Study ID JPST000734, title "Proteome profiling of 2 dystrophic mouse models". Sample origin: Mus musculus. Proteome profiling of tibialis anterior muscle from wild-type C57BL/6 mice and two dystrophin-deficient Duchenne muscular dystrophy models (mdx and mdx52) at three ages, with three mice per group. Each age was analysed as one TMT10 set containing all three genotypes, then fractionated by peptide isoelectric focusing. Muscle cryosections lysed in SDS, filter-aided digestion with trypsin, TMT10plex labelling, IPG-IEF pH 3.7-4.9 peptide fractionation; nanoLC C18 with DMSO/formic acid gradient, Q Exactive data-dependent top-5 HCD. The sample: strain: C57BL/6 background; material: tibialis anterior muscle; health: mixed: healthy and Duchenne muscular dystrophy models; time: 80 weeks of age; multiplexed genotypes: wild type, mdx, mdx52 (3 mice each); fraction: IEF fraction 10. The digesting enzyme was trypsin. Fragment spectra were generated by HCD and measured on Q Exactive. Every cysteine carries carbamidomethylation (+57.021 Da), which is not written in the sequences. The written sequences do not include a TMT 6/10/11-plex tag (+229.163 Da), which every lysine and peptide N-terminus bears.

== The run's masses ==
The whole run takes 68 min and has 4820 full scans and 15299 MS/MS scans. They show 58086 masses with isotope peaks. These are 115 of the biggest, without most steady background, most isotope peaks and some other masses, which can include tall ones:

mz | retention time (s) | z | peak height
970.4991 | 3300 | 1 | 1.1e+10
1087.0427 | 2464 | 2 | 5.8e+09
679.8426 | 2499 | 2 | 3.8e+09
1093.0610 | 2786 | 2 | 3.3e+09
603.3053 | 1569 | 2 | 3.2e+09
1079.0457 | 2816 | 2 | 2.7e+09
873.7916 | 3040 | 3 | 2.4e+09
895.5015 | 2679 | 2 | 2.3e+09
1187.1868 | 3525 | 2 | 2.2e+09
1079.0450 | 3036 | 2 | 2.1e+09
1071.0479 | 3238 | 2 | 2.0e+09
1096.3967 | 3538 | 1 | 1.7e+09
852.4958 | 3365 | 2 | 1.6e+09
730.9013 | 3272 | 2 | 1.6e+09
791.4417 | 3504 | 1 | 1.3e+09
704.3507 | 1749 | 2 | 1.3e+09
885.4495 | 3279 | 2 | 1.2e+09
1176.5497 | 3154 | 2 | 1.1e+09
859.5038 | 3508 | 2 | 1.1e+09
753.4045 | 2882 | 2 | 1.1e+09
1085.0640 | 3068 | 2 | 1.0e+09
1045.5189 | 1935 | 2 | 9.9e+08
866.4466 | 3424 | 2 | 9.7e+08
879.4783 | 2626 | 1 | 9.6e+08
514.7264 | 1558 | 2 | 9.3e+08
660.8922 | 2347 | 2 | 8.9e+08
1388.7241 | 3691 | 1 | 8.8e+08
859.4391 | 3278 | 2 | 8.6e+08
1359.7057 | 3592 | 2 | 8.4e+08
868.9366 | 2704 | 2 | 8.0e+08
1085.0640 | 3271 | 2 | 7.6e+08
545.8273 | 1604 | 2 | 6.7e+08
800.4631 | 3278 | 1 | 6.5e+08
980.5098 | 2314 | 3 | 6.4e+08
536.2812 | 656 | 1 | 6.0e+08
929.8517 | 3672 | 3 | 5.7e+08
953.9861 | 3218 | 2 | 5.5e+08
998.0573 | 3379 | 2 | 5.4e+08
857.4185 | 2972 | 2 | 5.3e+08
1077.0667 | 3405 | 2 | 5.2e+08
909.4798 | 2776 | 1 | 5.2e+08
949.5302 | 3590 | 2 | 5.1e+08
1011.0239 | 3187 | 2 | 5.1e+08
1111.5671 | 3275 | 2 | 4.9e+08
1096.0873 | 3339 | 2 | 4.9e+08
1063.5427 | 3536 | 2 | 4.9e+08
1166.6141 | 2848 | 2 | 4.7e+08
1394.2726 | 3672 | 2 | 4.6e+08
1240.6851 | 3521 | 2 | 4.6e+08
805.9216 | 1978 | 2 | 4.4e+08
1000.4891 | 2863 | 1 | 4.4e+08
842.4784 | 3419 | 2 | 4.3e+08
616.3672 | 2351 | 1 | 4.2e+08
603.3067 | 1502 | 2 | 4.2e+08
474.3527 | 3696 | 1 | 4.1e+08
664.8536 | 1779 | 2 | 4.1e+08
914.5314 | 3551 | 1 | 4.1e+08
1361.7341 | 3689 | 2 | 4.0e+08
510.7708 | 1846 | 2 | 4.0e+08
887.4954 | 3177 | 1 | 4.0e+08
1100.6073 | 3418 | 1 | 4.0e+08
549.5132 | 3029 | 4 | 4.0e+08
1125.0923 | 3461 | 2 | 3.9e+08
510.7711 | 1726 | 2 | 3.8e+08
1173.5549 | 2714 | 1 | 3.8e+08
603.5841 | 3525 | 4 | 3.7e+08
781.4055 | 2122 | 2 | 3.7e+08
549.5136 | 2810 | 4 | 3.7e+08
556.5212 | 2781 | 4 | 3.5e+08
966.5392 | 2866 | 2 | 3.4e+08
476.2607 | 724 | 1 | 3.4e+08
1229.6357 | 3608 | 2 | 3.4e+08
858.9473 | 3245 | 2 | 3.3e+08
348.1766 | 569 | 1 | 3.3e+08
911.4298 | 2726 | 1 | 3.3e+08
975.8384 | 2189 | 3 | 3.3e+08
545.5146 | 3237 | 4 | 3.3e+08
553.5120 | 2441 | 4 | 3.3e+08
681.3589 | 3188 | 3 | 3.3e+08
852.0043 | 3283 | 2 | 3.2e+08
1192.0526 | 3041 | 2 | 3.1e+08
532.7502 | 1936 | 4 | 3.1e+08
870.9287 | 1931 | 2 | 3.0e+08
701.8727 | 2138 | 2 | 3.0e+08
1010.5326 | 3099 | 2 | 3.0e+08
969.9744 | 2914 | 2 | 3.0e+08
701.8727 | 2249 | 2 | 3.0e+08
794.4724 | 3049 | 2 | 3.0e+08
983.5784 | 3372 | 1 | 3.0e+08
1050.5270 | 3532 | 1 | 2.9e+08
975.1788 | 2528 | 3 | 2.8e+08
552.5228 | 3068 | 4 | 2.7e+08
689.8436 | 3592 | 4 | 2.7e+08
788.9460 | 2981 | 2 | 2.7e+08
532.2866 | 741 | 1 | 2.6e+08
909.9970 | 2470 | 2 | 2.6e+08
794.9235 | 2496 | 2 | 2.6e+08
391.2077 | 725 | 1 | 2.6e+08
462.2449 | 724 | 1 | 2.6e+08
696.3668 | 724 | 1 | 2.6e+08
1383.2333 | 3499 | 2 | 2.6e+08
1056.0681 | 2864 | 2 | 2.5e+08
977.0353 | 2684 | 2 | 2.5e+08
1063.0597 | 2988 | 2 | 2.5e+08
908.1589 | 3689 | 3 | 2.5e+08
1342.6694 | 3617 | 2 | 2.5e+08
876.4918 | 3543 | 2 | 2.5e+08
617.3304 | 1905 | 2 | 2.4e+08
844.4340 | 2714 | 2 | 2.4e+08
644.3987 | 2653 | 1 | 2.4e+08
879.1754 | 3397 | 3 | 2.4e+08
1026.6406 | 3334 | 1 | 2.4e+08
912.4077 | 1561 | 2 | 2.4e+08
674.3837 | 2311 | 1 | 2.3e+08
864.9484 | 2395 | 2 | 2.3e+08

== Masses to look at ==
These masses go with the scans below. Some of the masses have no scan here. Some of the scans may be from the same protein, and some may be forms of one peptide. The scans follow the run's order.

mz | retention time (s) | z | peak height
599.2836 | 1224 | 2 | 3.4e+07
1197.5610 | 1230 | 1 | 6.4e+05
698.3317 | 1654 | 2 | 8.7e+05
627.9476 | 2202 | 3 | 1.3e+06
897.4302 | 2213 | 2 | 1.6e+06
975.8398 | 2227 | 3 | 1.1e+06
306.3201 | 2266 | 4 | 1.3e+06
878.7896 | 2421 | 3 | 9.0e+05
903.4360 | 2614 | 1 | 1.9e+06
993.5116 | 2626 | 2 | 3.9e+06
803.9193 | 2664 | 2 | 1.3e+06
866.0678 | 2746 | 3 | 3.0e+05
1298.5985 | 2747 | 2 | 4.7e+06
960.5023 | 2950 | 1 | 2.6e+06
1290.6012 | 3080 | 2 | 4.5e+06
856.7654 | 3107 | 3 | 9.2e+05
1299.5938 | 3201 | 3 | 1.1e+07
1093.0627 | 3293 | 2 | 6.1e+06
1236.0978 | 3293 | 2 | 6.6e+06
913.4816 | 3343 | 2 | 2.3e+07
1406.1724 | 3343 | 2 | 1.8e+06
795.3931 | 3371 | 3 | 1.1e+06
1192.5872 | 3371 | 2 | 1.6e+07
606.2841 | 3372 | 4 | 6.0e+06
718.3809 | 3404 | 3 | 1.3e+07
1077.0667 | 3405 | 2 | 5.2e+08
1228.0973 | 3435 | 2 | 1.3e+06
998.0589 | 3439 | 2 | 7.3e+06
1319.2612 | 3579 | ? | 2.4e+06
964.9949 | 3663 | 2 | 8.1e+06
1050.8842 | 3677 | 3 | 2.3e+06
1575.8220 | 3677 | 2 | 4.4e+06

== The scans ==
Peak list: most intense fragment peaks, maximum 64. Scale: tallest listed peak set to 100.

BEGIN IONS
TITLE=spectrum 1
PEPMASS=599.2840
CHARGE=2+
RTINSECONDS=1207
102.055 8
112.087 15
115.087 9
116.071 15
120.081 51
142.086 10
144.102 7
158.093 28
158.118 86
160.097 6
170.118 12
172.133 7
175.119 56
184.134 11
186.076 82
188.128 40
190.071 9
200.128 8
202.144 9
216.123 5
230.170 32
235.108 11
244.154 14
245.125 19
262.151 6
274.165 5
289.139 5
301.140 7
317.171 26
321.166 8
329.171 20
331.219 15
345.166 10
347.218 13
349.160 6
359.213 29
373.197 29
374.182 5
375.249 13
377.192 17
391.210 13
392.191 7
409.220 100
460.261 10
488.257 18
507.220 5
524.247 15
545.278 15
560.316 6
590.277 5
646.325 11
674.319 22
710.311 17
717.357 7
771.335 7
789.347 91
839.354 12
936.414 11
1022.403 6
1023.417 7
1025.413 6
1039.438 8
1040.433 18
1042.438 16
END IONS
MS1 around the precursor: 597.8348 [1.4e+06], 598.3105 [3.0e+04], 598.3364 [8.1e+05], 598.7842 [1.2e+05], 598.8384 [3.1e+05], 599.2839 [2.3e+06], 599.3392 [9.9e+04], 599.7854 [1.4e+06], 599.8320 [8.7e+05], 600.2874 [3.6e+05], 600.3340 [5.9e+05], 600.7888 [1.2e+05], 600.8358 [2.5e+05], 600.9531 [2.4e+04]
Suggested sequence: EEGEDFSR
Match confidence: almost certain, 99%
Other possibilities: none close
Ions assigned:
m/z 175.119: y1
m/z 262.151: y2
m/z 409.220: y3
m/z 524.247: y4
m/z 710.311: y6
m/z 839.354: y7
m/z 359.213: b1
m/z 488.257: b2
m/z 545.278: b3
m/z 674.319: b4
m/z 789.347: b5
m/z 936.414: b6
m/z 158.093: y1-NH3
m/z 245.125: y2-NH3
m/z 391.210: y3-H2O
m/z 392.191: y3-NH3
m/z 507.220: y4-NH3
m/z 771.335: b5-H2O
m/z 331.219: a1
m/z 460.261: a2
m/z 646.325: a4
m/z 590.277: precursor-H2O 2+
m/z 235.108: int. FS
m/z 102.055: imm E
m/z 112.087: imm R-NH3
m/z 120.081: imm F
m/z 230.170: whole tag

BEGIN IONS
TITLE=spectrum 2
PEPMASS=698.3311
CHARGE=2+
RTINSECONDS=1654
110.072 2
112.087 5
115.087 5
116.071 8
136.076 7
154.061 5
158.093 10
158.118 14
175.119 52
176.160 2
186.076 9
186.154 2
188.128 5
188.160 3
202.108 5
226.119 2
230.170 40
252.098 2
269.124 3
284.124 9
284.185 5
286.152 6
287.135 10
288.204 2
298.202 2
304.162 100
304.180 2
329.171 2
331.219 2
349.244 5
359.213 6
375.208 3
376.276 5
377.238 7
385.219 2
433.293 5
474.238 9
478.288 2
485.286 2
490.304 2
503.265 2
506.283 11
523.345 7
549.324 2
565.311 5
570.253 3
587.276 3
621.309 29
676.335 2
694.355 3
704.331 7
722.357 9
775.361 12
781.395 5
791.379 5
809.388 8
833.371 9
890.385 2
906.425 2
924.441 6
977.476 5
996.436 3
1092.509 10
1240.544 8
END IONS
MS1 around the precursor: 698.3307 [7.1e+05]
Suggested sequence: FEDTSPADER
Match confidence: almost certain, 99%
Other possibilities: none close
Ions assigned:
m/z 175.119: y1
m/z 304.162: y2
m/z 587.276: y5
m/z 775.361: y7
m/z 890.385: y8
m/z 377.238: b1
m/z 506.283: b2
m/z 621.309: b3
m/z 722.357: b4
m/z 809.388: b5
m/z 977.476: b7
m/z 1092.509: b8
m/z 158.093: y1-NH3
m/z 286.152: y2-H2O
m/z 287.135: y2-NH3
m/z 570.253: y5-NH3
m/z 791.379: b5-H2O
m/z 349.244: a1
m/z 478.288: a2
m/z 781.395: a5
m/z 284.124: int. PAD
m/z 112.087: imm R-NH3
m/z 230.170: whole tag

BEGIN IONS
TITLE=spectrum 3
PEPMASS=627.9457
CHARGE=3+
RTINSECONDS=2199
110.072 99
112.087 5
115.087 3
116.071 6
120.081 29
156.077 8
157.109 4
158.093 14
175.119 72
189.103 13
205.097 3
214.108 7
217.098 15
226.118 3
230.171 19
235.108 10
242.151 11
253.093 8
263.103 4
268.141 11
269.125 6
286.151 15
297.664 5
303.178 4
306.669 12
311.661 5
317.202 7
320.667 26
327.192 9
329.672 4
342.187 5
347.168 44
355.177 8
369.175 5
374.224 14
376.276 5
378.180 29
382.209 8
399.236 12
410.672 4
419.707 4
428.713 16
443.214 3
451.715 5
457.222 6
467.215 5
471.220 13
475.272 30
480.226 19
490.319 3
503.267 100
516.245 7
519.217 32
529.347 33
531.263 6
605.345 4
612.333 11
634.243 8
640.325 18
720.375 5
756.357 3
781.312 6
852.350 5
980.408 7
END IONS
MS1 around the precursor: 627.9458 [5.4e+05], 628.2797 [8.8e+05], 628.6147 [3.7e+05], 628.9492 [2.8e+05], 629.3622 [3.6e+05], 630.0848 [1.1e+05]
Suggested sequence: SGEHDFGAAFDGDGDR
Match confidence: almost certain, 99%
Other possibilities: none close
Ions assigned:
m/z 175.119: y1
m/z 347.168: y3
m/z 519.217: y5
m/z 634.243: y6
m/z 781.312: y7
m/z 852.350: y8
m/z 980.408: y10
m/z 317.202: b1
m/z 374.224: b2
m/z 503.267: b3
m/z 640.325: b4
m/z 320.667: b4 2+
m/z 378.180: b5 2+
m/z 451.715: b6 2+
m/z 480.226: b7 2+
m/z 157.109: y1-H2O
m/z 158.093: y1-NH3
m/z 311.661: b4-H2O 2+
m/z 369.175: b5-H2O 2+
m/z 471.220: b7-H2O 2+
m/z 475.272: a3
m/z 612.333: a4
m/z 205.097: int. FG
m/z 235.108: int. DF-CO
m/z 253.093: int. HD
m/z 263.103: int. DF
m/z 110.072: imm H
m/z 112.087: imm R-NH3
m/z 120.081: imm F
m/z 230.171: whole tag

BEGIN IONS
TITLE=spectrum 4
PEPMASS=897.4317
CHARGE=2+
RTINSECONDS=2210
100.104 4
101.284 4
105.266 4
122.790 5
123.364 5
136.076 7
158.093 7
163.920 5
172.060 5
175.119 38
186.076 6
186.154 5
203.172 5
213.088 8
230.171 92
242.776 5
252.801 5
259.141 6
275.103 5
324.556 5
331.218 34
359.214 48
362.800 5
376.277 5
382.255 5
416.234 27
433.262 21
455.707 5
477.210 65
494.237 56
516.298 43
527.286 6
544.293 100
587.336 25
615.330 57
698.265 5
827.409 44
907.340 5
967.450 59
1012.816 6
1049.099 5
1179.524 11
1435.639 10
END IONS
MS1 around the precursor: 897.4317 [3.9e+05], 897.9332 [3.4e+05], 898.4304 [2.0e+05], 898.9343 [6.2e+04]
Suggested sequence: EGQAPDLGTSDW[Dioxidation]TR
Match confidence: highly likely, 90%
Other possibilities: none close
Ions assigned:
m/z 175.119: y1
m/z 494.237: y3
m/z 967.450: y8
m/z 1179.524: y10
m/z 1435.639: y13
m/z 359.214: b1
m/z 416.234: b2
m/z 544.293: b3
m/z 615.330: b4
m/z 827.409: b6
m/z 158.093: y1-NH3
m/z 259.141: y2-NH3
m/z 477.210: y3-NH3
m/z 331.218: a1
m/z 516.298: a3
m/z 587.336: a4
m/z 213.088: int. PD
m/z 230.171: whole tag

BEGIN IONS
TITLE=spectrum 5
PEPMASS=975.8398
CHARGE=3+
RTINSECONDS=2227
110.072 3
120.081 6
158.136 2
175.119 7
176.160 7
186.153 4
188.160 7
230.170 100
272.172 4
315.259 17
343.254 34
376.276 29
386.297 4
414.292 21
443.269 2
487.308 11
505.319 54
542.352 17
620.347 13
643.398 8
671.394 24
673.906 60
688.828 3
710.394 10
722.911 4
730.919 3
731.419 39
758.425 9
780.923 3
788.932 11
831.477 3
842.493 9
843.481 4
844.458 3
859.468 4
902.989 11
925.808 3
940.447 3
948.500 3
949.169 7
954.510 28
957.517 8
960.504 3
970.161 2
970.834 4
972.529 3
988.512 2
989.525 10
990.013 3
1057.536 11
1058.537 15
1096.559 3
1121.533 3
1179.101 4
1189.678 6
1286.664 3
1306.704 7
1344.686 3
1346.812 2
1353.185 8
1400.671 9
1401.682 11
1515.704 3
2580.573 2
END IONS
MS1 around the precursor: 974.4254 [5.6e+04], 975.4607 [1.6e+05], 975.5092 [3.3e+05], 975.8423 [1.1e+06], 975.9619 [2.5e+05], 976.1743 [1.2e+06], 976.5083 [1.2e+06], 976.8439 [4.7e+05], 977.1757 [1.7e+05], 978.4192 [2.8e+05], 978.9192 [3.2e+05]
Suggested sequence: LAQESTM[Oxidation]DVEN[Deamidated]DKQQLDEK
Match confidence: almost certain, 98%
Other possibilities: none close
Ions assigned:
m/z 376.276: y1
m/z 505.319: y2
m/z 620.347: y3
m/z 1346.812: y7
m/z 673.906: y7 2+
m/z 731.419: y8 2+
m/z 788.932: y9 2+
m/z 902.989: y11 2+
m/z 960.504: y12 2+
m/z 343.254: b1
m/z 414.292: b2
m/z 542.352: b3
m/z 671.394: b4
m/z 758.425: b5
m/z 859.468: b6
m/z 1121.533: b8
m/z 487.308: y2-H2O
m/z 843.481: y5-H2O
m/z 844.458: y5-NH3
m/z 972.529: y6-NH3
m/z 722.911: y8-NH3 2+
m/z 1057.536: b8-CH4SO
m/z 1400.671: b11-CH4SO
m/z 1515.704: b12-CH4SO
m/z 315.259: a1
m/z 386.297: a2
m/z 643.398: a4
m/z 831.477: a6
m/z 954.510: precursor-CH4SO 3+
m/z 970.161: precursor-NH3 3+
m/z 230.170: whole tag
m/z 1058.537: b8-CH4SO isotope
m/z 1401.682: b11-CH4SO isotope

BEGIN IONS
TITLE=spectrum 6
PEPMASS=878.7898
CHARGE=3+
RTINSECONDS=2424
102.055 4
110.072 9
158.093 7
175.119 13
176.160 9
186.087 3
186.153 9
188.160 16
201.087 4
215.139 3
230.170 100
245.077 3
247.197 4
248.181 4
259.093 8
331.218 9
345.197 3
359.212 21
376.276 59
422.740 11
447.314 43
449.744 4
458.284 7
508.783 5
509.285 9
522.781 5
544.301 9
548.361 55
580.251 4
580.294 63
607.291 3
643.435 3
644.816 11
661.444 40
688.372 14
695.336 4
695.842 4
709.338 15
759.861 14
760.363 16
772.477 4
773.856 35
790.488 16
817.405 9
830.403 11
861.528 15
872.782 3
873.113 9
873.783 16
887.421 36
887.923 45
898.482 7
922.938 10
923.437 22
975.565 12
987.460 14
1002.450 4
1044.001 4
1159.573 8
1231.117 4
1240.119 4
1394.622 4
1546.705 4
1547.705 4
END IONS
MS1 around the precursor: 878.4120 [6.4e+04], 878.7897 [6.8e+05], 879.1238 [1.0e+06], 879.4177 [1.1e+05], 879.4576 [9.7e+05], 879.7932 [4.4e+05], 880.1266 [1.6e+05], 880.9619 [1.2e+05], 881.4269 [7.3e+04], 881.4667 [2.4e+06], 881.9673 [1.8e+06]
Suggested sequence: EVTERAEDEEEINAELTAK
Match confidence: almost certain, 99%
Other possibilities: none close
Ions assigned:
m/z 376.276: y1
m/z 447.314: y2
m/z 548.361: y3
m/z 661.444: y4
m/z 790.488: y5
m/z 861.528: y6
m/z 975.565: y7
m/z 359.212: b1
m/z 458.284: b2
m/z 688.372: b4
m/z 422.740: b5 2+
m/z 522.781: b7 2+
m/z 1159.573: b8
m/z 580.294: b8 2+
m/z 644.816: b9 2+
m/z 709.338: b10 2+
m/z 1546.705: b11
m/z 773.856: b11 2+
m/z 830.403: b12 2+
m/z 887.421: b13 2+
m/z 922.938: b14 2+
m/z 987.460: b15 2+
m/z 1044.001: b16 2+
m/z 643.435: y4-H2O
m/z 772.477: y5-H2O
m/z 898.482: b6-NH3
m/z 449.744: b6-NH3 2+
m/z 331.218: a1
m/z 872.782: precursor-H2O 3+
m/z 873.113: precursor-NH3 3+
m/z 158.093: int. NA-CO
m/z 186.087: int. NA
m/z 201.087: int. AE
m/z 215.139: int. LT
m/z 245.077: int. ED
m/z 259.093: int. EE
m/z 102.055: imm E
m/z 230.170: whole tag
m/z 887.923: b13 2+ isotope
m/z 923.437: b14 2+ isotope
m/z 1547.705: b11 isotope

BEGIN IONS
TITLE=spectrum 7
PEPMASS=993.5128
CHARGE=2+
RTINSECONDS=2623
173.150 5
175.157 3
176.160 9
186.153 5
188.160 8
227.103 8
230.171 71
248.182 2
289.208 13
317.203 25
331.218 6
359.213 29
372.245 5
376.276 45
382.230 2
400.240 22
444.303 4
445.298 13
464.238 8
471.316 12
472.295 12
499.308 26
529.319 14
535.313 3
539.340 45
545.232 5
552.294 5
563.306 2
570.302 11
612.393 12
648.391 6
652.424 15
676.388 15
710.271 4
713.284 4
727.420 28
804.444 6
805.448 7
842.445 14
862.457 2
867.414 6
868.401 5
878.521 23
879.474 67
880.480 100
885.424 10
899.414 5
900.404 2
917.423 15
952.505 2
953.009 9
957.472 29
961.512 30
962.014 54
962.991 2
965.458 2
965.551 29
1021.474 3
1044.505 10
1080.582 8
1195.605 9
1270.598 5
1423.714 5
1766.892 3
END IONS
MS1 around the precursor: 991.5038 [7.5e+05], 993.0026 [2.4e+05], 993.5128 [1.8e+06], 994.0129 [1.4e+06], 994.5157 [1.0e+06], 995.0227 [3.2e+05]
Suggested sequence: SM[Oxidation]VLDDDSPEIYK
Match confidence: almost certain, 99%
Other possibilities: none close
Ions assigned:
m/z 376.276: y1
m/z 539.340: y2
m/z 652.424: y3
m/z 878.521: y5
m/z 965.551: y6
m/z 1080.582: y7
m/z 1195.605: y8
m/z 1423.714: y10
m/z 317.203: b1
m/z 464.238: b2
m/z 563.306: b3
m/z 676.388: b4
m/z 1021.474: b7
m/z 400.240: b2-CH4SO
m/z 499.308: b3-CH4SO
m/z 612.393: b4-CH4SO
m/z 727.420: b5-CH4SO
m/z 842.445: b6-CH4SO
m/z 957.472: b7-CH4SO
m/z 1044.505: b8-CH4SO
m/z 1270.598: b10-CH4SO
m/z 289.208: a1
m/z 535.313: a3
m/z 648.391: a4
m/z 961.512: precursor-CH4SO 2+
m/z 230.171: whole tag
m/z 962.014: precursor-CH4SO 2+ isotope

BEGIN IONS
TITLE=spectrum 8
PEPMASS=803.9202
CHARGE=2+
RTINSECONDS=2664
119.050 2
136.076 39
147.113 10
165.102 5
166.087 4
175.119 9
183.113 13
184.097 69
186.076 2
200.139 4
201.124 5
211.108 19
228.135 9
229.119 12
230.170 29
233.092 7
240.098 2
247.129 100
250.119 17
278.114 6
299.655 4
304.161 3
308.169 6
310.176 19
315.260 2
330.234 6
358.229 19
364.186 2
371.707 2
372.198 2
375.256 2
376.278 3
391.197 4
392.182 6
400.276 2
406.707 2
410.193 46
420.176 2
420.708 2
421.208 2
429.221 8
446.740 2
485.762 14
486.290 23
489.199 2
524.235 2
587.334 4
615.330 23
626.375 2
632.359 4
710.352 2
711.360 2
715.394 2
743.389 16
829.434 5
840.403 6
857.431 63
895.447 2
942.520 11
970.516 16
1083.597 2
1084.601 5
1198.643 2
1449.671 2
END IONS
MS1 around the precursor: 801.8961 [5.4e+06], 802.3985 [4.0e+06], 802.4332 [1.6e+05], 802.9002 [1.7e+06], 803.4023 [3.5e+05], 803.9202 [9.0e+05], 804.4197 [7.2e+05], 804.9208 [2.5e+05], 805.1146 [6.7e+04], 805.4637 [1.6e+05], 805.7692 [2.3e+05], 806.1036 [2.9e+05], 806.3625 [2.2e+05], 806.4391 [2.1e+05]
Suggested sequence: not identified

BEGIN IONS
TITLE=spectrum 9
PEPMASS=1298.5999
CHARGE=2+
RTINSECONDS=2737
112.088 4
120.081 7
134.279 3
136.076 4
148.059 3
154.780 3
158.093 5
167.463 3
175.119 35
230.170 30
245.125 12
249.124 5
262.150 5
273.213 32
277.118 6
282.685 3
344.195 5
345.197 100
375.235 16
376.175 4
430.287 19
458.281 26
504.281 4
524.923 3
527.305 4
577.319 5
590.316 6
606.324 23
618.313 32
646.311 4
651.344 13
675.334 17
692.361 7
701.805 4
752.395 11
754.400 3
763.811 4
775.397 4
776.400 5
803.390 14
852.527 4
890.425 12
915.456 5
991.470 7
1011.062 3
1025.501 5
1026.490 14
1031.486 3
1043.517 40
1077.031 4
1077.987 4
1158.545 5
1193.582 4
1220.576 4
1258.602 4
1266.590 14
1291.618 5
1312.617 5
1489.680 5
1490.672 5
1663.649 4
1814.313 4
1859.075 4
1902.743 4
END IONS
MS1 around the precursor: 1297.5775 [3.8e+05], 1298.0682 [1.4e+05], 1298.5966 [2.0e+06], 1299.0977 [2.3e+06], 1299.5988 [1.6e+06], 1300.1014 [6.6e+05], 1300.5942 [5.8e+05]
Suggested sequence: DLCGQSTTQAM[Oxidation]DQYTFELSR
Match confidence: almost certain, 99%
Other possibilities: none close
Ions assigned:
m/z 175.119: y1
m/z 262.150: y2
m/z 375.235: y3
m/z 504.281: y4
m/z 651.344: y5
m/z 752.395: y6
m/z 915.456: y7
m/z 1043.517: y8
m/z 1158.545: y9
m/z 345.197: b1
m/z 458.281: b2
m/z 618.313: b3
m/z 675.334: b4
m/z 803.390: b5
m/z 890.425: b6
m/z 991.470: b7
m/z 1220.576: b9
m/z 1291.618: b10
m/z 158.093: y1-NH3
m/z 245.125: y2-NH3
m/z 1025.501: y8-H2O
m/z 1026.490: y8-NH3
m/z 1312.617: y11-CH4SO
m/z 1489.680: b12-CH4SO
m/z 430.287: a2
m/z 590.316: a3
m/z 775.397: a5
m/z 249.124: int. TF
m/z 277.118: int. FE
m/z 112.088: imm R-NH3
m/z 120.081: imm F
m/z 136.076: imm Y
m/z 230.170: whole tag
m/z 1490.672: b12-CH4SO isotope

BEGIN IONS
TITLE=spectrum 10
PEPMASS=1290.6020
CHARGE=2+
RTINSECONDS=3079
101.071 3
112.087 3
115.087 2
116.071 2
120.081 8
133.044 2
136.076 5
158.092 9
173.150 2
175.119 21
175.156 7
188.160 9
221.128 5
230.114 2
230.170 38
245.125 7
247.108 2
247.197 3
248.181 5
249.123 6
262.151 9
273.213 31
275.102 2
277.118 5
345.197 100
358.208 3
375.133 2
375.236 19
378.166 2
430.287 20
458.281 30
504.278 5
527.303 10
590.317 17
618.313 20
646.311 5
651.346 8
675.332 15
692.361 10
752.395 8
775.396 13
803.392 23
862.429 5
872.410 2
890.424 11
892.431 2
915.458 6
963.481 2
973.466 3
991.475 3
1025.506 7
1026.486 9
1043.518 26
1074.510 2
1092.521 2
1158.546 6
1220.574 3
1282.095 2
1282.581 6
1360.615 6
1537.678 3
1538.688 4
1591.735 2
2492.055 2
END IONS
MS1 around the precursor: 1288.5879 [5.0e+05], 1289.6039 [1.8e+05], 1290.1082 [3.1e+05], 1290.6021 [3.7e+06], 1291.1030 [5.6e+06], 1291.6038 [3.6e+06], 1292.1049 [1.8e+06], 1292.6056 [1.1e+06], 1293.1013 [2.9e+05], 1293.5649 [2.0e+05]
Relative to scan 9, the neutral mass is about 16.00 Da lighter. The peaks in common include that scan's y2, y3, y4, y5, y6, y7, y8 and y9.
Suggested sequence: DLCGQSTTQAMDQYTFELSR
Match confidence: almost certain, 99%
Other possibilities: none close
Ions assigned:
m/z 175.119: y1
m/z 262.151: y2
m/z 375.236: y3
m/z 504.278: y4
m/z 651.346: y5
m/z 752.395: y6
m/z 915.458: y7
m/z 1043.518: y8
m/z 1158.546: y9
m/z 1360.615: y11
m/z 345.197: b1
m/z 458.281: b2
m/z 618.313: b3
m/z 675.332: b4
m/z 803.392: b5
m/z 890.424: b6
m/z 991.475: b7
m/z 1092.521: b8
m/z 1220.574: b9
m/z 1537.678: b12
m/z 158.092: y1-NH3
m/z 245.125: y2-NH3
m/z 358.208: y3-NH3
m/z 1025.506: y8-H2O
m/z 1026.486: y8-NH3
m/z 872.410: b6-H2O
m/z 973.466: b7-H2O
m/z 1074.510: b8-H2O
m/z 430.287: a2
m/z 590.317: a3
m/z 775.396: a5
m/z 862.429: a6
m/z 963.481: a7
m/z 1282.095: precursor-NH3 2+
m/z 221.128: int. TF-CO
m/z 230.114: int. TQ
m/z 249.123: int. TF
m/z 277.118: int. FE
m/z 375.133: int. MDQ
m/z 378.166: int. TFE
m/z 101.071: imm Q
m/z 112.087: imm R-NH3
m/z 120.081: imm F
m/z 133.044: imm C(cam)
m/z 136.076: imm Y
m/z 230.170: whole tag
m/z 1538.688: b12 isotope

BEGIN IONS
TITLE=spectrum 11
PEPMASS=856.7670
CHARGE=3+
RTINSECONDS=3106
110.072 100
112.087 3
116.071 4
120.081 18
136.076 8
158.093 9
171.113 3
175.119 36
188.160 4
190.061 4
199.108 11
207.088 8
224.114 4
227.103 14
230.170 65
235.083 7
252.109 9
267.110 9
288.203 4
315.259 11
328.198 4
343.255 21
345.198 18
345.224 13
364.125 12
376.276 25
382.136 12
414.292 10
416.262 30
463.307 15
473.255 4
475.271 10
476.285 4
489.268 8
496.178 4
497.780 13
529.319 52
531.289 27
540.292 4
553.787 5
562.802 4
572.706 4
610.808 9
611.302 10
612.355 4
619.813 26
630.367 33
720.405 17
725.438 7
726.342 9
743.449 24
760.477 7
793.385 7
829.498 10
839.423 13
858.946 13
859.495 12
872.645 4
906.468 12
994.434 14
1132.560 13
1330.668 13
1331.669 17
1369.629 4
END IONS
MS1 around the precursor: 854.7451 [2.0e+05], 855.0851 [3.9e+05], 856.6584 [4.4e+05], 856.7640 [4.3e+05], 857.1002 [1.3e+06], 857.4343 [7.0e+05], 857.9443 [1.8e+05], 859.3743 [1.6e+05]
Suggested sequence: LADTLNHEDPTPEIFDDIQR
Match confidence: almost certain, 99%
Other possibilities: none close
Ions assigned:
m/z 175.119: y1
m/z 416.262: y3
m/z 531.289: y4
m/z 793.385: y6
m/z 906.468: y7
m/z 1132.560: y9
m/z 1330.668: y11
m/z 343.255: b1
m/z 414.292: b2
m/z 529.319: b3
m/z 630.367: b4
m/z 743.449: b5
m/z 497.780: b7 2+
m/z 619.813: b9 2+
m/z 158.093: y1-NH3
m/z 612.355: b4-H2O
m/z 725.438: b5-H2O
m/z 489.268: b7-NH3 2+
m/z 553.787: b8-NH3 2+
m/z 610.808: b9-H2O 2+
m/z 611.302: b9-NH3 2+
m/z 315.259: a1
m/z 171.113: int. PT-CO
m/z 199.108: int. PT
m/z 224.114: int. NH-CO
m/z 227.103: int. PE
m/z 252.109: int. NH
m/z 267.110: int. HE
m/z 364.125: int. HED-H2O
m/z 382.136: int. HED
m/z 496.178: int. NHED
m/z 110.072: imm H
m/z 112.087: imm R-NH3
m/z 120.081: imm F
m/z 230.170: whole tag
m/z 1331.669: y11 isotope

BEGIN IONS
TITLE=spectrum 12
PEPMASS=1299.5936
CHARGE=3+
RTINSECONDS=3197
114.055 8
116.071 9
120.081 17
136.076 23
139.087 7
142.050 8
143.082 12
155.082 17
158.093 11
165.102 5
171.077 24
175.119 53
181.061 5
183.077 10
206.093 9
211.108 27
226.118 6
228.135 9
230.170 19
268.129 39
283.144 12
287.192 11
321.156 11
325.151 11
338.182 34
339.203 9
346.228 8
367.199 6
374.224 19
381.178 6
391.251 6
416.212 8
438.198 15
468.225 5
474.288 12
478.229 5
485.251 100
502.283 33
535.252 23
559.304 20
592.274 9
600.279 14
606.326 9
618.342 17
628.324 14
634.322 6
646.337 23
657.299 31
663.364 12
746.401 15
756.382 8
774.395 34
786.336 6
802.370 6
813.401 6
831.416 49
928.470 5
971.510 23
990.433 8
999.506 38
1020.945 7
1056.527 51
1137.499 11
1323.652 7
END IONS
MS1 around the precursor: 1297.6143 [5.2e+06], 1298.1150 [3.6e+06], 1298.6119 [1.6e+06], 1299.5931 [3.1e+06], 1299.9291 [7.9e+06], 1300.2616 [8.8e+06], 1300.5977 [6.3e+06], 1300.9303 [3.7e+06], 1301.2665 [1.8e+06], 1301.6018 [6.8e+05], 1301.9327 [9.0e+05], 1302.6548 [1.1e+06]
Suggested sequence: GSQGSQGPAGPP[Oxidation]GPP[Oxidation]GPP[Oxidation]GPP[Oxidation]GVSGGGYDFGFEGDFYR
Match confidence: about even, 40%
Other possibilities: other - about even, 60%
Ions assigned:
m/z 175.119: y1
m/z 338.182: y2
m/z 485.251: y3
m/z 600.279: y4
m/z 657.299: y5
m/z 786.336: y6
m/z 990.433: y8
m/z 1137.499: y9
m/z 287.192: b1
m/z 374.224: b2
m/z 502.283: b3
m/z 559.304: b4
m/z 646.337: b5
m/z 774.395: b6
m/z 831.416: b7
m/z 928.470: b8
m/z 999.506: b9
m/z 1056.527: b10
m/z 1323.652: b13
m/z 158.093: y1-NH3
m/z 321.156: y2-NH3
m/z 468.225: y3-NH3
m/z 628.324: b5-H2O
m/z 756.382: b6-H2O
m/z 813.401: b7-H2O
m/z 346.228: a2
m/z 474.288: a3
m/z 618.342: a5
m/z 746.401: a6
m/z 971.510: a9
m/z 143.082: int. P[Oxidation]G-CO
m/z 155.082: int. GP
m/z 171.077: int. P[Oxidation]G
m/z 211.108: int. PP[Oxidation]
m/z 226.118: int. GPA
m/z 268.129: int. GPP[Oxidation]
m/z 325.151: int. GPP[Oxidation]G
m/z 367.199: int. PP[Oxidation]GV
m/z 381.178: int. P[Oxidation]GPP[Oxidation]
m/z 438.198: int. P[Oxidation]GPP[Oxidation]G
m/z 478.229: int. PP[Oxidation]GPP[Oxidation]
m/z 535.252: int. PP[Oxidation]GPP[Oxidation]G
m/z 120.081: imm F
m/z 136.076: imm Y
m/z 230.170: whole tag

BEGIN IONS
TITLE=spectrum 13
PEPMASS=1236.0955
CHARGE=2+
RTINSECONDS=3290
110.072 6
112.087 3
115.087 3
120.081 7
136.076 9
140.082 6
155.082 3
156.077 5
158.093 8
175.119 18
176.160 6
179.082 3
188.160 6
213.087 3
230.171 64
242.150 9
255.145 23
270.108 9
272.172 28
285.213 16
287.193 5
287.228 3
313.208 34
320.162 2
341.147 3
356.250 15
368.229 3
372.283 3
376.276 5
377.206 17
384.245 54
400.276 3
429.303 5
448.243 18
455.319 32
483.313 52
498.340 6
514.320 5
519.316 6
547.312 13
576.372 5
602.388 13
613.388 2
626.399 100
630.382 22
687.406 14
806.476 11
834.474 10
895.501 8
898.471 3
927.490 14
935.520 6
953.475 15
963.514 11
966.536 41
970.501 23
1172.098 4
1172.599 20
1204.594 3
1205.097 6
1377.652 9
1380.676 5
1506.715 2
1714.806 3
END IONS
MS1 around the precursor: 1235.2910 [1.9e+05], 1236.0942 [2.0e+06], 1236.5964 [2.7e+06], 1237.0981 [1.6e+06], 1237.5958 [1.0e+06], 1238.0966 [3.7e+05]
Suggested sequence: M[Oxidation]AVFGFEM[Oxidation]SEDAGPDGALLPR
Match confidence: almost certain, 99%
Other possibilities: none close
Ions assigned:
m/z 175.119: y1
m/z 272.172: y2
m/z 498.340: y4
m/z 626.399: y6
m/z 895.501: y9
m/z 966.536: y10
m/z 377.206: b1
m/z 448.243: b2
m/z 547.312: b3
m/z 898.471: b6
m/z 158.093: y1-NH3
m/z 255.145: y2-NH3
m/z 368.229: y3-NH3
m/z 1380.676: y14-CH4SO
m/z 384.245: b2-CH4SO
m/z 483.313: b3-CH4SO
m/z 630.382: b4-CH4SO
m/z 687.406: b5-CH4SO
m/z 834.474: b6-CH4SO
m/z 963.514: b7-CH4SO
m/z 519.316: a3
m/z 242.150: int. GAL
m/z 270.108: int. GPD
m/z 341.147: int. DAGP
m/z 112.087: imm R-NH3
m/z 120.081: imm F
m/z 230.171: whole tag

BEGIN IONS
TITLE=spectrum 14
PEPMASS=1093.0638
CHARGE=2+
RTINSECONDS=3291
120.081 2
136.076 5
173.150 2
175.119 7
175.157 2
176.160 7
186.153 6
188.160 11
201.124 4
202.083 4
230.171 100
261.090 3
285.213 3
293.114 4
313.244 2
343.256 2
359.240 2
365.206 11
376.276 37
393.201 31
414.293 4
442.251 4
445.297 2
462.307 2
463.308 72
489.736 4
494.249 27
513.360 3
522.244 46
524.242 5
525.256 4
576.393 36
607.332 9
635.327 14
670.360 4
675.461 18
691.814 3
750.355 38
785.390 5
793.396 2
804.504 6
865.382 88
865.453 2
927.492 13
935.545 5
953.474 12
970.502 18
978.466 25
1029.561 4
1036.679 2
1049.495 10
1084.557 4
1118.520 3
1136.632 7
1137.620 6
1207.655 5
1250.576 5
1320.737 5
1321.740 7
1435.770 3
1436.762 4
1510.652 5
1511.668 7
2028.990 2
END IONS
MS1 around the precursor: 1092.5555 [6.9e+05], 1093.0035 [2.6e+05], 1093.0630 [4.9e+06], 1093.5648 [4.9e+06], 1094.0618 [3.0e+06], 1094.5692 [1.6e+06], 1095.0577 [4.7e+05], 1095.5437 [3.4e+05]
Suggested sequence: M[Dioxidation]EIDDLASNMEVISK
Match confidence: highly likely, 90%
Other possibilities: none close
Ions assigned:
m/z 376.276: y1
m/z 463.308: y2
m/z 576.393: y3
m/z 675.461: y4
m/z 804.504: y5
m/z 935.545: y6
m/z 1207.655: y9
m/z 1320.737: y10
m/z 1435.770: y11
m/z 393.201: b1
m/z 522.244: b2
m/z 635.327: b3
m/z 750.355: b4
m/z 865.382: b5
m/z 978.466: b6
m/z 1049.495: b7
m/z 1250.576: b9
m/z 1510.652: b11
m/z 445.297: y2-H2O
m/z 1118.520: b8-H2O
m/z 365.206: a1
m/z 494.249: a2
m/z 607.332: a3
m/z 1084.557: precursor-NH3 2+
m/z 201.124: int. IS
m/z 202.083: int. SN
m/z 261.090: int. ME
m/z 230.171: whole tag
m/z 1321.740: y10 isotope
m/z 1436.762: y11 isotope

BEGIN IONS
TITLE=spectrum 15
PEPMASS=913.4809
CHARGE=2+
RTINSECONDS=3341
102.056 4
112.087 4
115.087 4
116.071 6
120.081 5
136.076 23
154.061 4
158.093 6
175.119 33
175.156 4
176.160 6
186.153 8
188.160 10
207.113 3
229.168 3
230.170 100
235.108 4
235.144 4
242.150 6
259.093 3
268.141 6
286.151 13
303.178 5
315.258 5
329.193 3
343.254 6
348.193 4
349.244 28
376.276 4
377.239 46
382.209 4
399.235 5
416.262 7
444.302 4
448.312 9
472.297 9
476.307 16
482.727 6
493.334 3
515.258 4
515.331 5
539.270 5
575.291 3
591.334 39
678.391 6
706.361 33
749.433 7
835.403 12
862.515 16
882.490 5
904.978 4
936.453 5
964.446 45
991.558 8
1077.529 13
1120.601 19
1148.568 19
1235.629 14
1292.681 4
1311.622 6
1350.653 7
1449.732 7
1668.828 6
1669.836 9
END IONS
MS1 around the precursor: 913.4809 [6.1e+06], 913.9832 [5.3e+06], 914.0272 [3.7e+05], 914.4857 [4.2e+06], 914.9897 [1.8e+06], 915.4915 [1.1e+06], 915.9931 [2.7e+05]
Suggested sequence: FVDDEELAYVIQR
Match confidence: almost certain, 99%
Other possibilities: none close
Ions assigned:
m/z 175.119: y1
m/z 303.178: y2
m/z 416.262: y3
m/z 515.331: y4
m/z 678.391: y5
m/z 749.433: y6
m/z 862.515: y7
m/z 991.558: y8
m/z 1120.601: y9
m/z 1235.629: y10
m/z 1350.653: y11
m/z 1449.732: y12
m/z 377.239: b1
m/z 476.307: b2
m/z 591.334: b3
m/z 706.361: b4
m/z 835.403: b5
m/z 964.446: b6
m/z 1077.529: b7
m/z 1148.568: b8
m/z 1311.622: b9
m/z 158.093: y1-NH3
m/z 286.151: y2-NH3
m/z 399.235: y3-NH3
m/z 349.244: a1
m/z 448.312: a2
m/z 936.453: a6
m/z 207.113: int. AY-CO
m/z 235.108: int. AY
m/z 242.150: int. IQ
m/z 259.093: int. EE
m/z 348.193: int. LAY
m/z 102.056: imm E
m/z 112.087: imm R-NH3
m/z 120.081: imm F
m/z 136.076: imm Y
m/z 230.170: whole tag

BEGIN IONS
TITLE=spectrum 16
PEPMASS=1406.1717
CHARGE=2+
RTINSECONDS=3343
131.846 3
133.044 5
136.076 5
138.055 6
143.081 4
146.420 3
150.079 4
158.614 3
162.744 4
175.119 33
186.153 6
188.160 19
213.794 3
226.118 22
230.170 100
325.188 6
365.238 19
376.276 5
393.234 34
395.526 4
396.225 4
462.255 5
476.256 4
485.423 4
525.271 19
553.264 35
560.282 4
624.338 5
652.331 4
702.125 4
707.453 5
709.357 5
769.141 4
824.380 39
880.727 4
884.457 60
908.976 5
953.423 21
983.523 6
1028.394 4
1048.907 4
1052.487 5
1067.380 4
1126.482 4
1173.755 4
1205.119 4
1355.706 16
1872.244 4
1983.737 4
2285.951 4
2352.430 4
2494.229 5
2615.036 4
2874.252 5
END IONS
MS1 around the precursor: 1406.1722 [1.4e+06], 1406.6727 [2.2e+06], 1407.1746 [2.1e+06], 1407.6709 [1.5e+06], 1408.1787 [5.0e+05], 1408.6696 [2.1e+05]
Suggested sequence: YCVGDEVSMADVCLVPQVANAER
Match confidence: almost certain, 99%
Other possibilities: none close
Ions assigned:
m/z 175.119: y1
m/z 560.282: y5
m/z 884.457: y8
m/z 983.523: y9
m/z 1355.706: y12
m/z 393.234: b1
m/z 553.264: b2
m/z 652.331: b3
m/z 709.357: b4
m/z 824.380: b5
m/z 953.423: b6
m/z 1052.487: b7
m/z 365.238: a1
m/z 525.271: a2
m/z 624.338: a3
m/z 226.118: int. PQ
m/z 325.188: int. VPQ
m/z 396.225: int. PQVA
m/z 133.044: imm C(cam)
m/z 136.076: imm Y
m/z 230.170: whole tag

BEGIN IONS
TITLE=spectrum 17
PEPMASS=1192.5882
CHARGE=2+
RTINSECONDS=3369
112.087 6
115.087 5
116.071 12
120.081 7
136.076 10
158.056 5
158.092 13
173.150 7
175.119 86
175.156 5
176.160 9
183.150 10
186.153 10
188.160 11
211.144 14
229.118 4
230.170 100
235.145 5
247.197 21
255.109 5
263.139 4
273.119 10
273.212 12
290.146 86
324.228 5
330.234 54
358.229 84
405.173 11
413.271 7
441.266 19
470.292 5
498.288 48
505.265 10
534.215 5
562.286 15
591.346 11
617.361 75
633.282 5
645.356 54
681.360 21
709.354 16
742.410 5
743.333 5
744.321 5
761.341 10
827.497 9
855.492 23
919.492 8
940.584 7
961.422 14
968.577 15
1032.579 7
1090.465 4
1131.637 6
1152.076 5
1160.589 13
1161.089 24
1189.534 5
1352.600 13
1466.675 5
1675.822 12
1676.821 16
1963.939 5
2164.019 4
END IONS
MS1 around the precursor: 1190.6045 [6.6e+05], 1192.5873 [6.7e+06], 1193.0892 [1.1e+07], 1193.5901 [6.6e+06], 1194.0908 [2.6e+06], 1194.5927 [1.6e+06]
Suggested sequence: QM[Oxidation]GFPLIYVEAEQVEDDR
Match confidence: almost certain, 99%
Other possibilities: none close
Ions assigned:
m/z 175.119: y1
m/z 290.146: y2
m/z 405.173: y3
m/z 534.215: y4
m/z 633.282: y5
m/z 761.341: y6
m/z 961.422: y8
m/z 1090.465: y9
m/z 1189.534: y10
m/z 1352.600: y11
m/z 1675.822: y14
m/z 358.229: b1
m/z 505.265: b2
m/z 562.286: b3
m/z 709.354: b4
m/z 919.492: b6
m/z 1032.579: b7
m/z 158.092: y1-NH3
m/z 273.119: y2-NH3
m/z 743.333: y6-H2O
m/z 744.321: y6-NH3
m/z 441.266: b2-CH4SO
m/z 498.288: b3-CH4SO
m/z 645.356: b4-CH4SO
m/z 742.410: b5-CH4SO
m/z 855.492: b6-CH4SO
m/z 968.577: b7-CH4SO
m/z 1131.637: b8-CH4SO
m/z 330.234: a1
m/z 681.360: a4
m/z 1160.589: precursor-CH4SO 2+
m/z 183.150: int. PL-CO
m/z 211.144: int. PL
m/z 229.118: int. VE
m/z 235.145: int. YV-CO
m/z 263.139: int. YV
m/z 324.228: int. PLI
m/z 112.087: imm R-NH3
m/z 120.081: imm F
m/z 136.076: imm Y
m/z 230.170: whole tag
m/z 1161.089: precursor-CH4SO 2+ isotope
m/z 1676.821: y14 isotope

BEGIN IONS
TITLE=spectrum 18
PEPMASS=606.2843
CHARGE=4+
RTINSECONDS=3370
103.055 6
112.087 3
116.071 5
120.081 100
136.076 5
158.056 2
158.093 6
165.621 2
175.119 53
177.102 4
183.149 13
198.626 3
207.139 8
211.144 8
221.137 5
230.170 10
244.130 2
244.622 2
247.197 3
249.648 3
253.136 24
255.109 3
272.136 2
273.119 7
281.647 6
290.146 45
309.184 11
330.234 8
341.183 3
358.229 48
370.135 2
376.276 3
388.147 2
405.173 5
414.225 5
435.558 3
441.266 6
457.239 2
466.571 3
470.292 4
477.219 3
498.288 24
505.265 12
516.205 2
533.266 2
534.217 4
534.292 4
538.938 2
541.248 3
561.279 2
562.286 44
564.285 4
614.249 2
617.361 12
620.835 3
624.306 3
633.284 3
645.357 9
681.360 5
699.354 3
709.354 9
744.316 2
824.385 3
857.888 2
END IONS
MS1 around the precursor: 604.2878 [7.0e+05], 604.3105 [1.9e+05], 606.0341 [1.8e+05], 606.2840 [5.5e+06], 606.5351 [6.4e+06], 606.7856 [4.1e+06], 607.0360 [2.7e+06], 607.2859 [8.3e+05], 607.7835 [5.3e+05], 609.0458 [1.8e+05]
Relative to scan 17, this peptide measures about 37.95 Da heavier. Recurring here: that scan's b2, b3, b4, y1, y2, y3, y4 and y5.
Suggested sequence: QM[Oxidation]GFPLIYVEAEQVEDDR plus a calcium ion in place of two protons (+37.947 Da), site not determined
Match confidence: highly likely, 90%
Other possibilities: none close
Ions assigned:
m/z 175.119: y1
m/z 290.146: y2
m/z 405.173: y3
m/z 534.217: y4
m/z 633.284: y5
m/z 614.249: y10 2+
m/z 358.229: b1
m/z 505.265: b2
m/z 562.286: b3
m/z 709.354: b4
m/z 158.093: y1-NH3
m/z 272.136: y2-H2O
m/z 273.119: y2-NH3
m/z 388.147: y3-NH3
m/z 516.205: y4-H2O
m/z 744.316: y6-NH3
m/z 441.266: b2-CH4SO
m/z 498.288: b3-CH4SO
m/z 645.357: b4-CH4SO
m/z 330.234: a1
m/z 534.292: a3
m/z 681.360: a4
m/z 183.149: int. PL-CO
m/z 211.144: int. PL
m/z 112.087: imm R-NH3
m/z 120.081: imm F
m/z 136.076: imm Y
m/z 230.170: whole tag

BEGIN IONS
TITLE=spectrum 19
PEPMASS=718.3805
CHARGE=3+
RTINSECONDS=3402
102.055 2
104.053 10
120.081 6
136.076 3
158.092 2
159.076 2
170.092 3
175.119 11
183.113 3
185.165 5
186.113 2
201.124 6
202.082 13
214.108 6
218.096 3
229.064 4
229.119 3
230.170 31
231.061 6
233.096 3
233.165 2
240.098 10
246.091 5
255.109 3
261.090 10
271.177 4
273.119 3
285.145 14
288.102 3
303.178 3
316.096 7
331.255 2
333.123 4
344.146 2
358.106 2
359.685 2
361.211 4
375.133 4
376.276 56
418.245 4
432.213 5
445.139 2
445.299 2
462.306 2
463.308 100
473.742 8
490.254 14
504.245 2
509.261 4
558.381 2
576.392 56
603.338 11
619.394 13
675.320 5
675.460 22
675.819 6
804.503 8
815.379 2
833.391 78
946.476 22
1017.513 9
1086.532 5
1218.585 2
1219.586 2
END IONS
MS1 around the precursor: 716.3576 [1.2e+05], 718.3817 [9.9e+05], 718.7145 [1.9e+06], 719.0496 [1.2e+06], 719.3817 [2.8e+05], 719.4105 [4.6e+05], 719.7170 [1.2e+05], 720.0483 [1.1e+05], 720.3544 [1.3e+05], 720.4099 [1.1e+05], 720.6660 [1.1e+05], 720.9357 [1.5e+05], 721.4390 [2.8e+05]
Compared with scan 14, the neutral mass is about 31.99 Da lighter. Recurring here: that scan's y1, y2, y3, y4 and y5. Moved by the same mass: scan 14's b1 to 361.211, b2 to 490.254, b3 to 603.338, b5 to 833.391, b6 to 946.476.
Suggested sequence: MEIDDLASNMEVISK
Match confidence: almost certain, 99%
Other possibilities: none close
Ions assigned:
m/z 376.276: y1
m/z 463.308: y2
m/z 576.392: y3
m/z 675.460: y4
m/z 804.503: y5
m/z 361.211: b1
m/z 490.254: b2
m/z 603.338: b3
m/z 833.391: b5
m/z 946.476: b6
m/z 1017.513: b7
m/z 1218.585: b9
m/z 445.299: y2-H2O
m/z 558.381: y3-H2O
m/z 815.379: b5-H2O
m/z 1086.532: b8-H2O
m/z 159.076: int. AS
m/z 183.113: int. IS-H2O
m/z 201.124: int. IS
m/z 202.082: int. SN
m/z 218.096: int. NM-CO
m/z 229.119: int. ID
m/z 231.061: int. DD
m/z 233.096: int. ME-CO
m/z 246.091: int. NM
m/z 255.109: int. ASN-H2O
m/z 261.090: int. ME
m/z 273.119: int. ASN
m/z 333.123: int. SNM
m/z 344.146: int. IDD
m/z 375.133: int. NME
m/z 102.055: imm E
m/z 104.053: imm M
m/z 230.170: whole tag
m/z 1219.586: b9 isotope

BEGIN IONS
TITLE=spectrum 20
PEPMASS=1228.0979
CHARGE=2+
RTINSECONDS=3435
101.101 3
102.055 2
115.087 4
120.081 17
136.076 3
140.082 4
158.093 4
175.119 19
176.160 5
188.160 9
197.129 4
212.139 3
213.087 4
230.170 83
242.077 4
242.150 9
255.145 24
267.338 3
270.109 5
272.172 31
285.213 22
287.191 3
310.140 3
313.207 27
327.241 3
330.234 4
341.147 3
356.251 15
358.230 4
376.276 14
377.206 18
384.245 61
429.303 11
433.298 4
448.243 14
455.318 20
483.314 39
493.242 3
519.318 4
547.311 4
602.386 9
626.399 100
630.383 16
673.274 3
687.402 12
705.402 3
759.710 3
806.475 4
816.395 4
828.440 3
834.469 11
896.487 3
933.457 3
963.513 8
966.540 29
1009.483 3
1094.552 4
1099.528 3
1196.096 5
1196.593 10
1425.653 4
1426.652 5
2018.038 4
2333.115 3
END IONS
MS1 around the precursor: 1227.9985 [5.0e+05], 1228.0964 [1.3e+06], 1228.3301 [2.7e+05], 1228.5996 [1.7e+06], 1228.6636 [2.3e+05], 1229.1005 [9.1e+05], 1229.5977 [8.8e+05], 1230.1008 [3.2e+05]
Compared with scan 13, this peptide measures about 16.00 Da lighter. The peaks in common include scan 13's b1, b2, b3, y1, y2, y6 and y10.
Suggested sequence: M[Oxidation]AVFGFEMSEDAGPDGALLPR
Match confidence: highly likely, 90%
Other possibilities: none close
Ions assigned:
m/z 175.119: y1
m/z 272.172: y2
m/z 626.399: y6
m/z 966.540: y10
m/z 377.206: b1
m/z 448.243: b2
m/z 547.311: b3
m/z 158.093: y1-NH3
m/z 255.145: y2-NH3
m/z 384.245: b2-CH4SO
m/z 483.314: b3-CH4SO
m/z 630.383: b4-CH4SO
m/z 687.402: b5-CH4SO
m/z 834.469: b6-CH4SO
m/z 963.513: b7-CH4SO
m/z 1094.552: b8-CH4SO
m/z 1425.653: b11-CH4SO
m/z 519.318: a3
m/z 1196.096: precursor-CH4SO 2+
m/z 242.150: int. GAL
m/z 270.109: int. GPD
m/z 341.147: int. DAGP
m/z 102.055: imm E
m/z 120.081: imm F
m/z 230.170: whole tag
m/z 1196.593: precursor-CH4SO 2+ isotope
m/z 1426.652: b11-CH4SO isotope

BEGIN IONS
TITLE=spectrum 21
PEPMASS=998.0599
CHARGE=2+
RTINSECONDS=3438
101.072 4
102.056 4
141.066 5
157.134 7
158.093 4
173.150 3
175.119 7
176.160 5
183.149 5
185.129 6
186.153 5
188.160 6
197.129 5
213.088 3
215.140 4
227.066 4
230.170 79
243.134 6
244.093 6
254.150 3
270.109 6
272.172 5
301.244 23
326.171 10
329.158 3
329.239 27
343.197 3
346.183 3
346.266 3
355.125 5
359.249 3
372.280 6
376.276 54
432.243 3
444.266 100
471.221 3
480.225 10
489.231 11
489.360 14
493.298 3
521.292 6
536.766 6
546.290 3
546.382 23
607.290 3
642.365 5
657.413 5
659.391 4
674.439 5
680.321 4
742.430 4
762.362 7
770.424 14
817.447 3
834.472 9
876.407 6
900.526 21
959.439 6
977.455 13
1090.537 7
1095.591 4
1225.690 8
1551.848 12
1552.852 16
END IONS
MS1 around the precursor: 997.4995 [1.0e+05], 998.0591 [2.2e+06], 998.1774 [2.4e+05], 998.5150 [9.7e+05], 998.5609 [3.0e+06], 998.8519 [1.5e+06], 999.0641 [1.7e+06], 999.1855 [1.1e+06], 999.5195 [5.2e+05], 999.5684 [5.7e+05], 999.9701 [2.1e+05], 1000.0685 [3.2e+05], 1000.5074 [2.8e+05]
Suggested sequence: VDPTQPIDLTQLVNGR
Match confidence: highly likely, 90%
Other possibilities: none close
Ions assigned:
m/z 175.119: y1
m/z 346.183: y3
m/z 900.526: y8
m/z 1225.690: y11
m/z 1551.848: y14
m/z 329.239: b1
m/z 444.266: b2
m/z 642.365: b4
m/z 770.424: b5
m/z 1095.591: b8
m/z 158.093: y1-NH3
m/z 329.158: y3-NH3
m/z 301.244: a1
m/z 742.430: a5
m/z 326.171: int. PID
m/z 343.197: int. LTQ
m/z 101.072: imm Q
m/z 230.170: whole tag
m/z 1552.852: y14 isotope

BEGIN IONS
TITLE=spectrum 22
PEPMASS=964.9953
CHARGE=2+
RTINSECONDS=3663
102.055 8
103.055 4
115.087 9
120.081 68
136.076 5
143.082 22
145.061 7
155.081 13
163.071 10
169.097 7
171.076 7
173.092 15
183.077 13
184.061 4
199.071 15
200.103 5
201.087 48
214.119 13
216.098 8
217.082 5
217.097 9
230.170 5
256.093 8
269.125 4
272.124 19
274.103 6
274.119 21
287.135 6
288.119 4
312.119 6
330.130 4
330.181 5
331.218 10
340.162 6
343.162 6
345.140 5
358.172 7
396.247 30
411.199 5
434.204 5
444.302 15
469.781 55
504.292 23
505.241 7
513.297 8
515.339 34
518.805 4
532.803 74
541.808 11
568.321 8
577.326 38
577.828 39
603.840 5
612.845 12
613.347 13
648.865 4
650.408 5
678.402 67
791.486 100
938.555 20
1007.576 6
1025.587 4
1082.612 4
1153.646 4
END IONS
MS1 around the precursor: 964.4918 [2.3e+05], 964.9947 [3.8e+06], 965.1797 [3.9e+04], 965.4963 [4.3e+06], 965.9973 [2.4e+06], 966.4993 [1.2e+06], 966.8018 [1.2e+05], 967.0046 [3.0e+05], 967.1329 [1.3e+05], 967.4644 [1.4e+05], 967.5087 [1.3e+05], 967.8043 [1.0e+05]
Suggested sequence: TLAYLFSGAAAAAEAESG
Match confidence: almost certain, 99%
Other possibilities: none close
Ions assigned:
m/z 163.071: y2
m/z 331.218: b1
m/z 444.302: b2
m/z 515.339: b3
m/z 678.402: b4
m/z 791.486: b5
m/z 938.555: b6
m/z 1025.587: b7
m/z 1082.612: b8
m/z 1153.646: b9
m/z 145.061: y2-H2O
m/z 274.103: y3-H2O
m/z 345.140: y4-H2O
m/z 1007.576: b7-H2O
m/z 650.408: a4
m/z 200.103: int. GAA
m/z 214.119: int. AAA
m/z 216.098: int. SGA
m/z 272.124: int. AAE
m/z 287.135: int. SGAA
m/z 288.119: int. AES
m/z 312.119: int. EAE-H2O
m/z 330.130: int. EAE
m/z 343.162: int. AAAE
m/z 102.055: imm E
m/z 120.081: imm F
m/z 136.076: imm Y
m/z 230.170: whole tag

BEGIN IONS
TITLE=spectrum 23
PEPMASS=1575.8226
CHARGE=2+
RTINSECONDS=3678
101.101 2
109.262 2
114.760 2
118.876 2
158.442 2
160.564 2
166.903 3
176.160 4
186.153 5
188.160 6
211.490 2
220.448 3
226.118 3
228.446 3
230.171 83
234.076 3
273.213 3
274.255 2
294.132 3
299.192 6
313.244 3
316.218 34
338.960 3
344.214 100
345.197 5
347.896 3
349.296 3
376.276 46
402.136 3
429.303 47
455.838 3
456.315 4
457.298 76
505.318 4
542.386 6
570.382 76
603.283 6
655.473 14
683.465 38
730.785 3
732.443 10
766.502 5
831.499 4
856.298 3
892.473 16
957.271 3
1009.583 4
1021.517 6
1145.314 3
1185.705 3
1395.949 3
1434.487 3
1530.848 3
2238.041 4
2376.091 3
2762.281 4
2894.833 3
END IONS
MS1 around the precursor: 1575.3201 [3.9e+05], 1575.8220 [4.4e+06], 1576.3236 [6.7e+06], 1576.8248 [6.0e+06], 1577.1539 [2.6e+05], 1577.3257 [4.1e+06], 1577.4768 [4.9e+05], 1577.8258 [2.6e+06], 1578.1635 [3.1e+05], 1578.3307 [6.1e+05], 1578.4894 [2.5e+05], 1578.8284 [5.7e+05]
Suggested sequence: NILIM[Oxidation]AGDEASTIAEIIEECGGLEK
Match confidence: highly likely, 90%
Other possibilities: none close
Ions assigned:
m/z 376.276: y1
m/z 505.318: y2
m/z 732.443: y5
m/z 892.473: y6
m/z 1021.517: y7
m/z 344.214: b1
m/z 457.298: b2
m/z 570.382: b3
m/z 683.465: b4
m/z 766.502: b5-CH4SO
m/z 1009.583: b8-CH4SO
m/z 316.218: a1
m/z 429.303: a2
m/z 542.386: a3
m/z 655.473: a4
m/z 230.171: whole tag

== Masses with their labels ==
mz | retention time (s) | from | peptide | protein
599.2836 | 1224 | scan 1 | EEGEDFSR | Hrc
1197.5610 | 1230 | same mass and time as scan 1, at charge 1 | EEGEDFSR | Hrc
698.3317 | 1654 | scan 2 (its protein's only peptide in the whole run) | FEDTSPADER | Trap1 (rests on one peptide)
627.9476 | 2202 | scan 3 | SGEHDFGAAFDGDGDR | Pgm1
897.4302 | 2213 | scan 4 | EGQAPDLGTSDW[Dioxidation]TR | Mapt
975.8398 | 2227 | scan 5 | LAQESTM[Oxidation]DVEN[Deamidated]DKQQLDEK | Myh1
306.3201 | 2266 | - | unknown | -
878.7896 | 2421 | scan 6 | EVTERAEDEEEINAELTAK | Myh1 (or a close relative)
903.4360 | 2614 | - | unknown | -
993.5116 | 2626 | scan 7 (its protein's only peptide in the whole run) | SM[Oxidation]VLDDDSPEIYK | Nexn (rests on one peptide)
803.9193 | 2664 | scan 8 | unknown | -
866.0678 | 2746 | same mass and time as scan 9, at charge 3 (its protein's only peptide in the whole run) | DLCGQSTTQAM[Oxidation]DQYTFELSR | Gc (rests on one peptide)
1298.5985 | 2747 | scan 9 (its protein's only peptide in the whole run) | DLCGQSTTQAM[Oxidation]DQYTFELSR | Gc (rests on one peptide)
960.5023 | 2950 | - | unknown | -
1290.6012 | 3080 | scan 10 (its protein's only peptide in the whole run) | DLCGQSTTQAMDQYTFELSR | Gc (rests on one peptide)
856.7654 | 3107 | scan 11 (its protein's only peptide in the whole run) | LADTLNHEDPTPEIFDDIQR | Snx13 (rests on one peptide)
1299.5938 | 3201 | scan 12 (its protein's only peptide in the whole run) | GSQGSQGPAGPP[Oxidation]GPP[Oxidation]GPP[Oxidation]GPP[Oxidation]GVSGGGYDFGFEGDFYR (only a guess) | Col1a2, if the peptide is right (rests on one peptide)
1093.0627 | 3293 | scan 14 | M[Dioxidation]EIDDLASNMEVISK | Myh1
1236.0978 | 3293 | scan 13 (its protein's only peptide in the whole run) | M[Oxidation]AVFGFEM[Oxidation]SEDAGPDGALLPR | Mvp (rests on one peptide)
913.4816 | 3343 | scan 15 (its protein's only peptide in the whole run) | FVDDEELAYVIQR | Coq4 (rests on one peptide)
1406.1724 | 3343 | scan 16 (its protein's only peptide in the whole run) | YCVGDEVSMADVCLVPQVANAER | Gstz1 (rests on one peptide)
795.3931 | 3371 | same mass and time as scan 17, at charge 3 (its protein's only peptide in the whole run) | QM[Oxidation]GFPLIYVEAEQVEDDR | Npepps (rests on one peptide)
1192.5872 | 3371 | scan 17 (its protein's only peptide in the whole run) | QM[Oxidation]GFPLIYVEAEQVEDDR | Npepps (rests on one peptide)
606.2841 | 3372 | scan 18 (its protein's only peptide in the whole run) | QM[Oxidation]GFPLIYVEAEQVEDDR with a calcium ion in place of two protons (+37.947 Da) (unlocalised) | Npepps (rests on one peptide)
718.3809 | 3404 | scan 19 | MEIDDLASNMEVISK | Myh1
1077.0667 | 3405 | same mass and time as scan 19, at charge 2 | MEIDDLASNMEVISK | Myh1
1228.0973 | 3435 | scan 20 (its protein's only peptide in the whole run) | M[Oxidation]AVFGFEMSEDAGPDGALLPR | Mvp (rests on one peptide)
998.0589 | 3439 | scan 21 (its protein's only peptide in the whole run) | VDPTQPIDLTQLVNGR | Mrpl15 (rests on one peptide)
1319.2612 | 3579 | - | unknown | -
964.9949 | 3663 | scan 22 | TLAYLFSGAAAAAEAESG | Myh1
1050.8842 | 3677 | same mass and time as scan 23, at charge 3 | NILIM[Oxidation]AGDEASTIAEIIEECGGLEK | Kpna3
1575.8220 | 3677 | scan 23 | NILIM[Oxidation]AGDEASTIAEIIEECGGLEK | Kpna3

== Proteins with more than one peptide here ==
- Scans 5, 6, 14, 19 and 22: 4 peptides of Myosin-1 (Myh1, Q5SX40). These scans cover residues 619-636, 928-946, 1068-1086 and 1233-1247 of its 1942 residues. 1 of the peptides could also come from a close relative.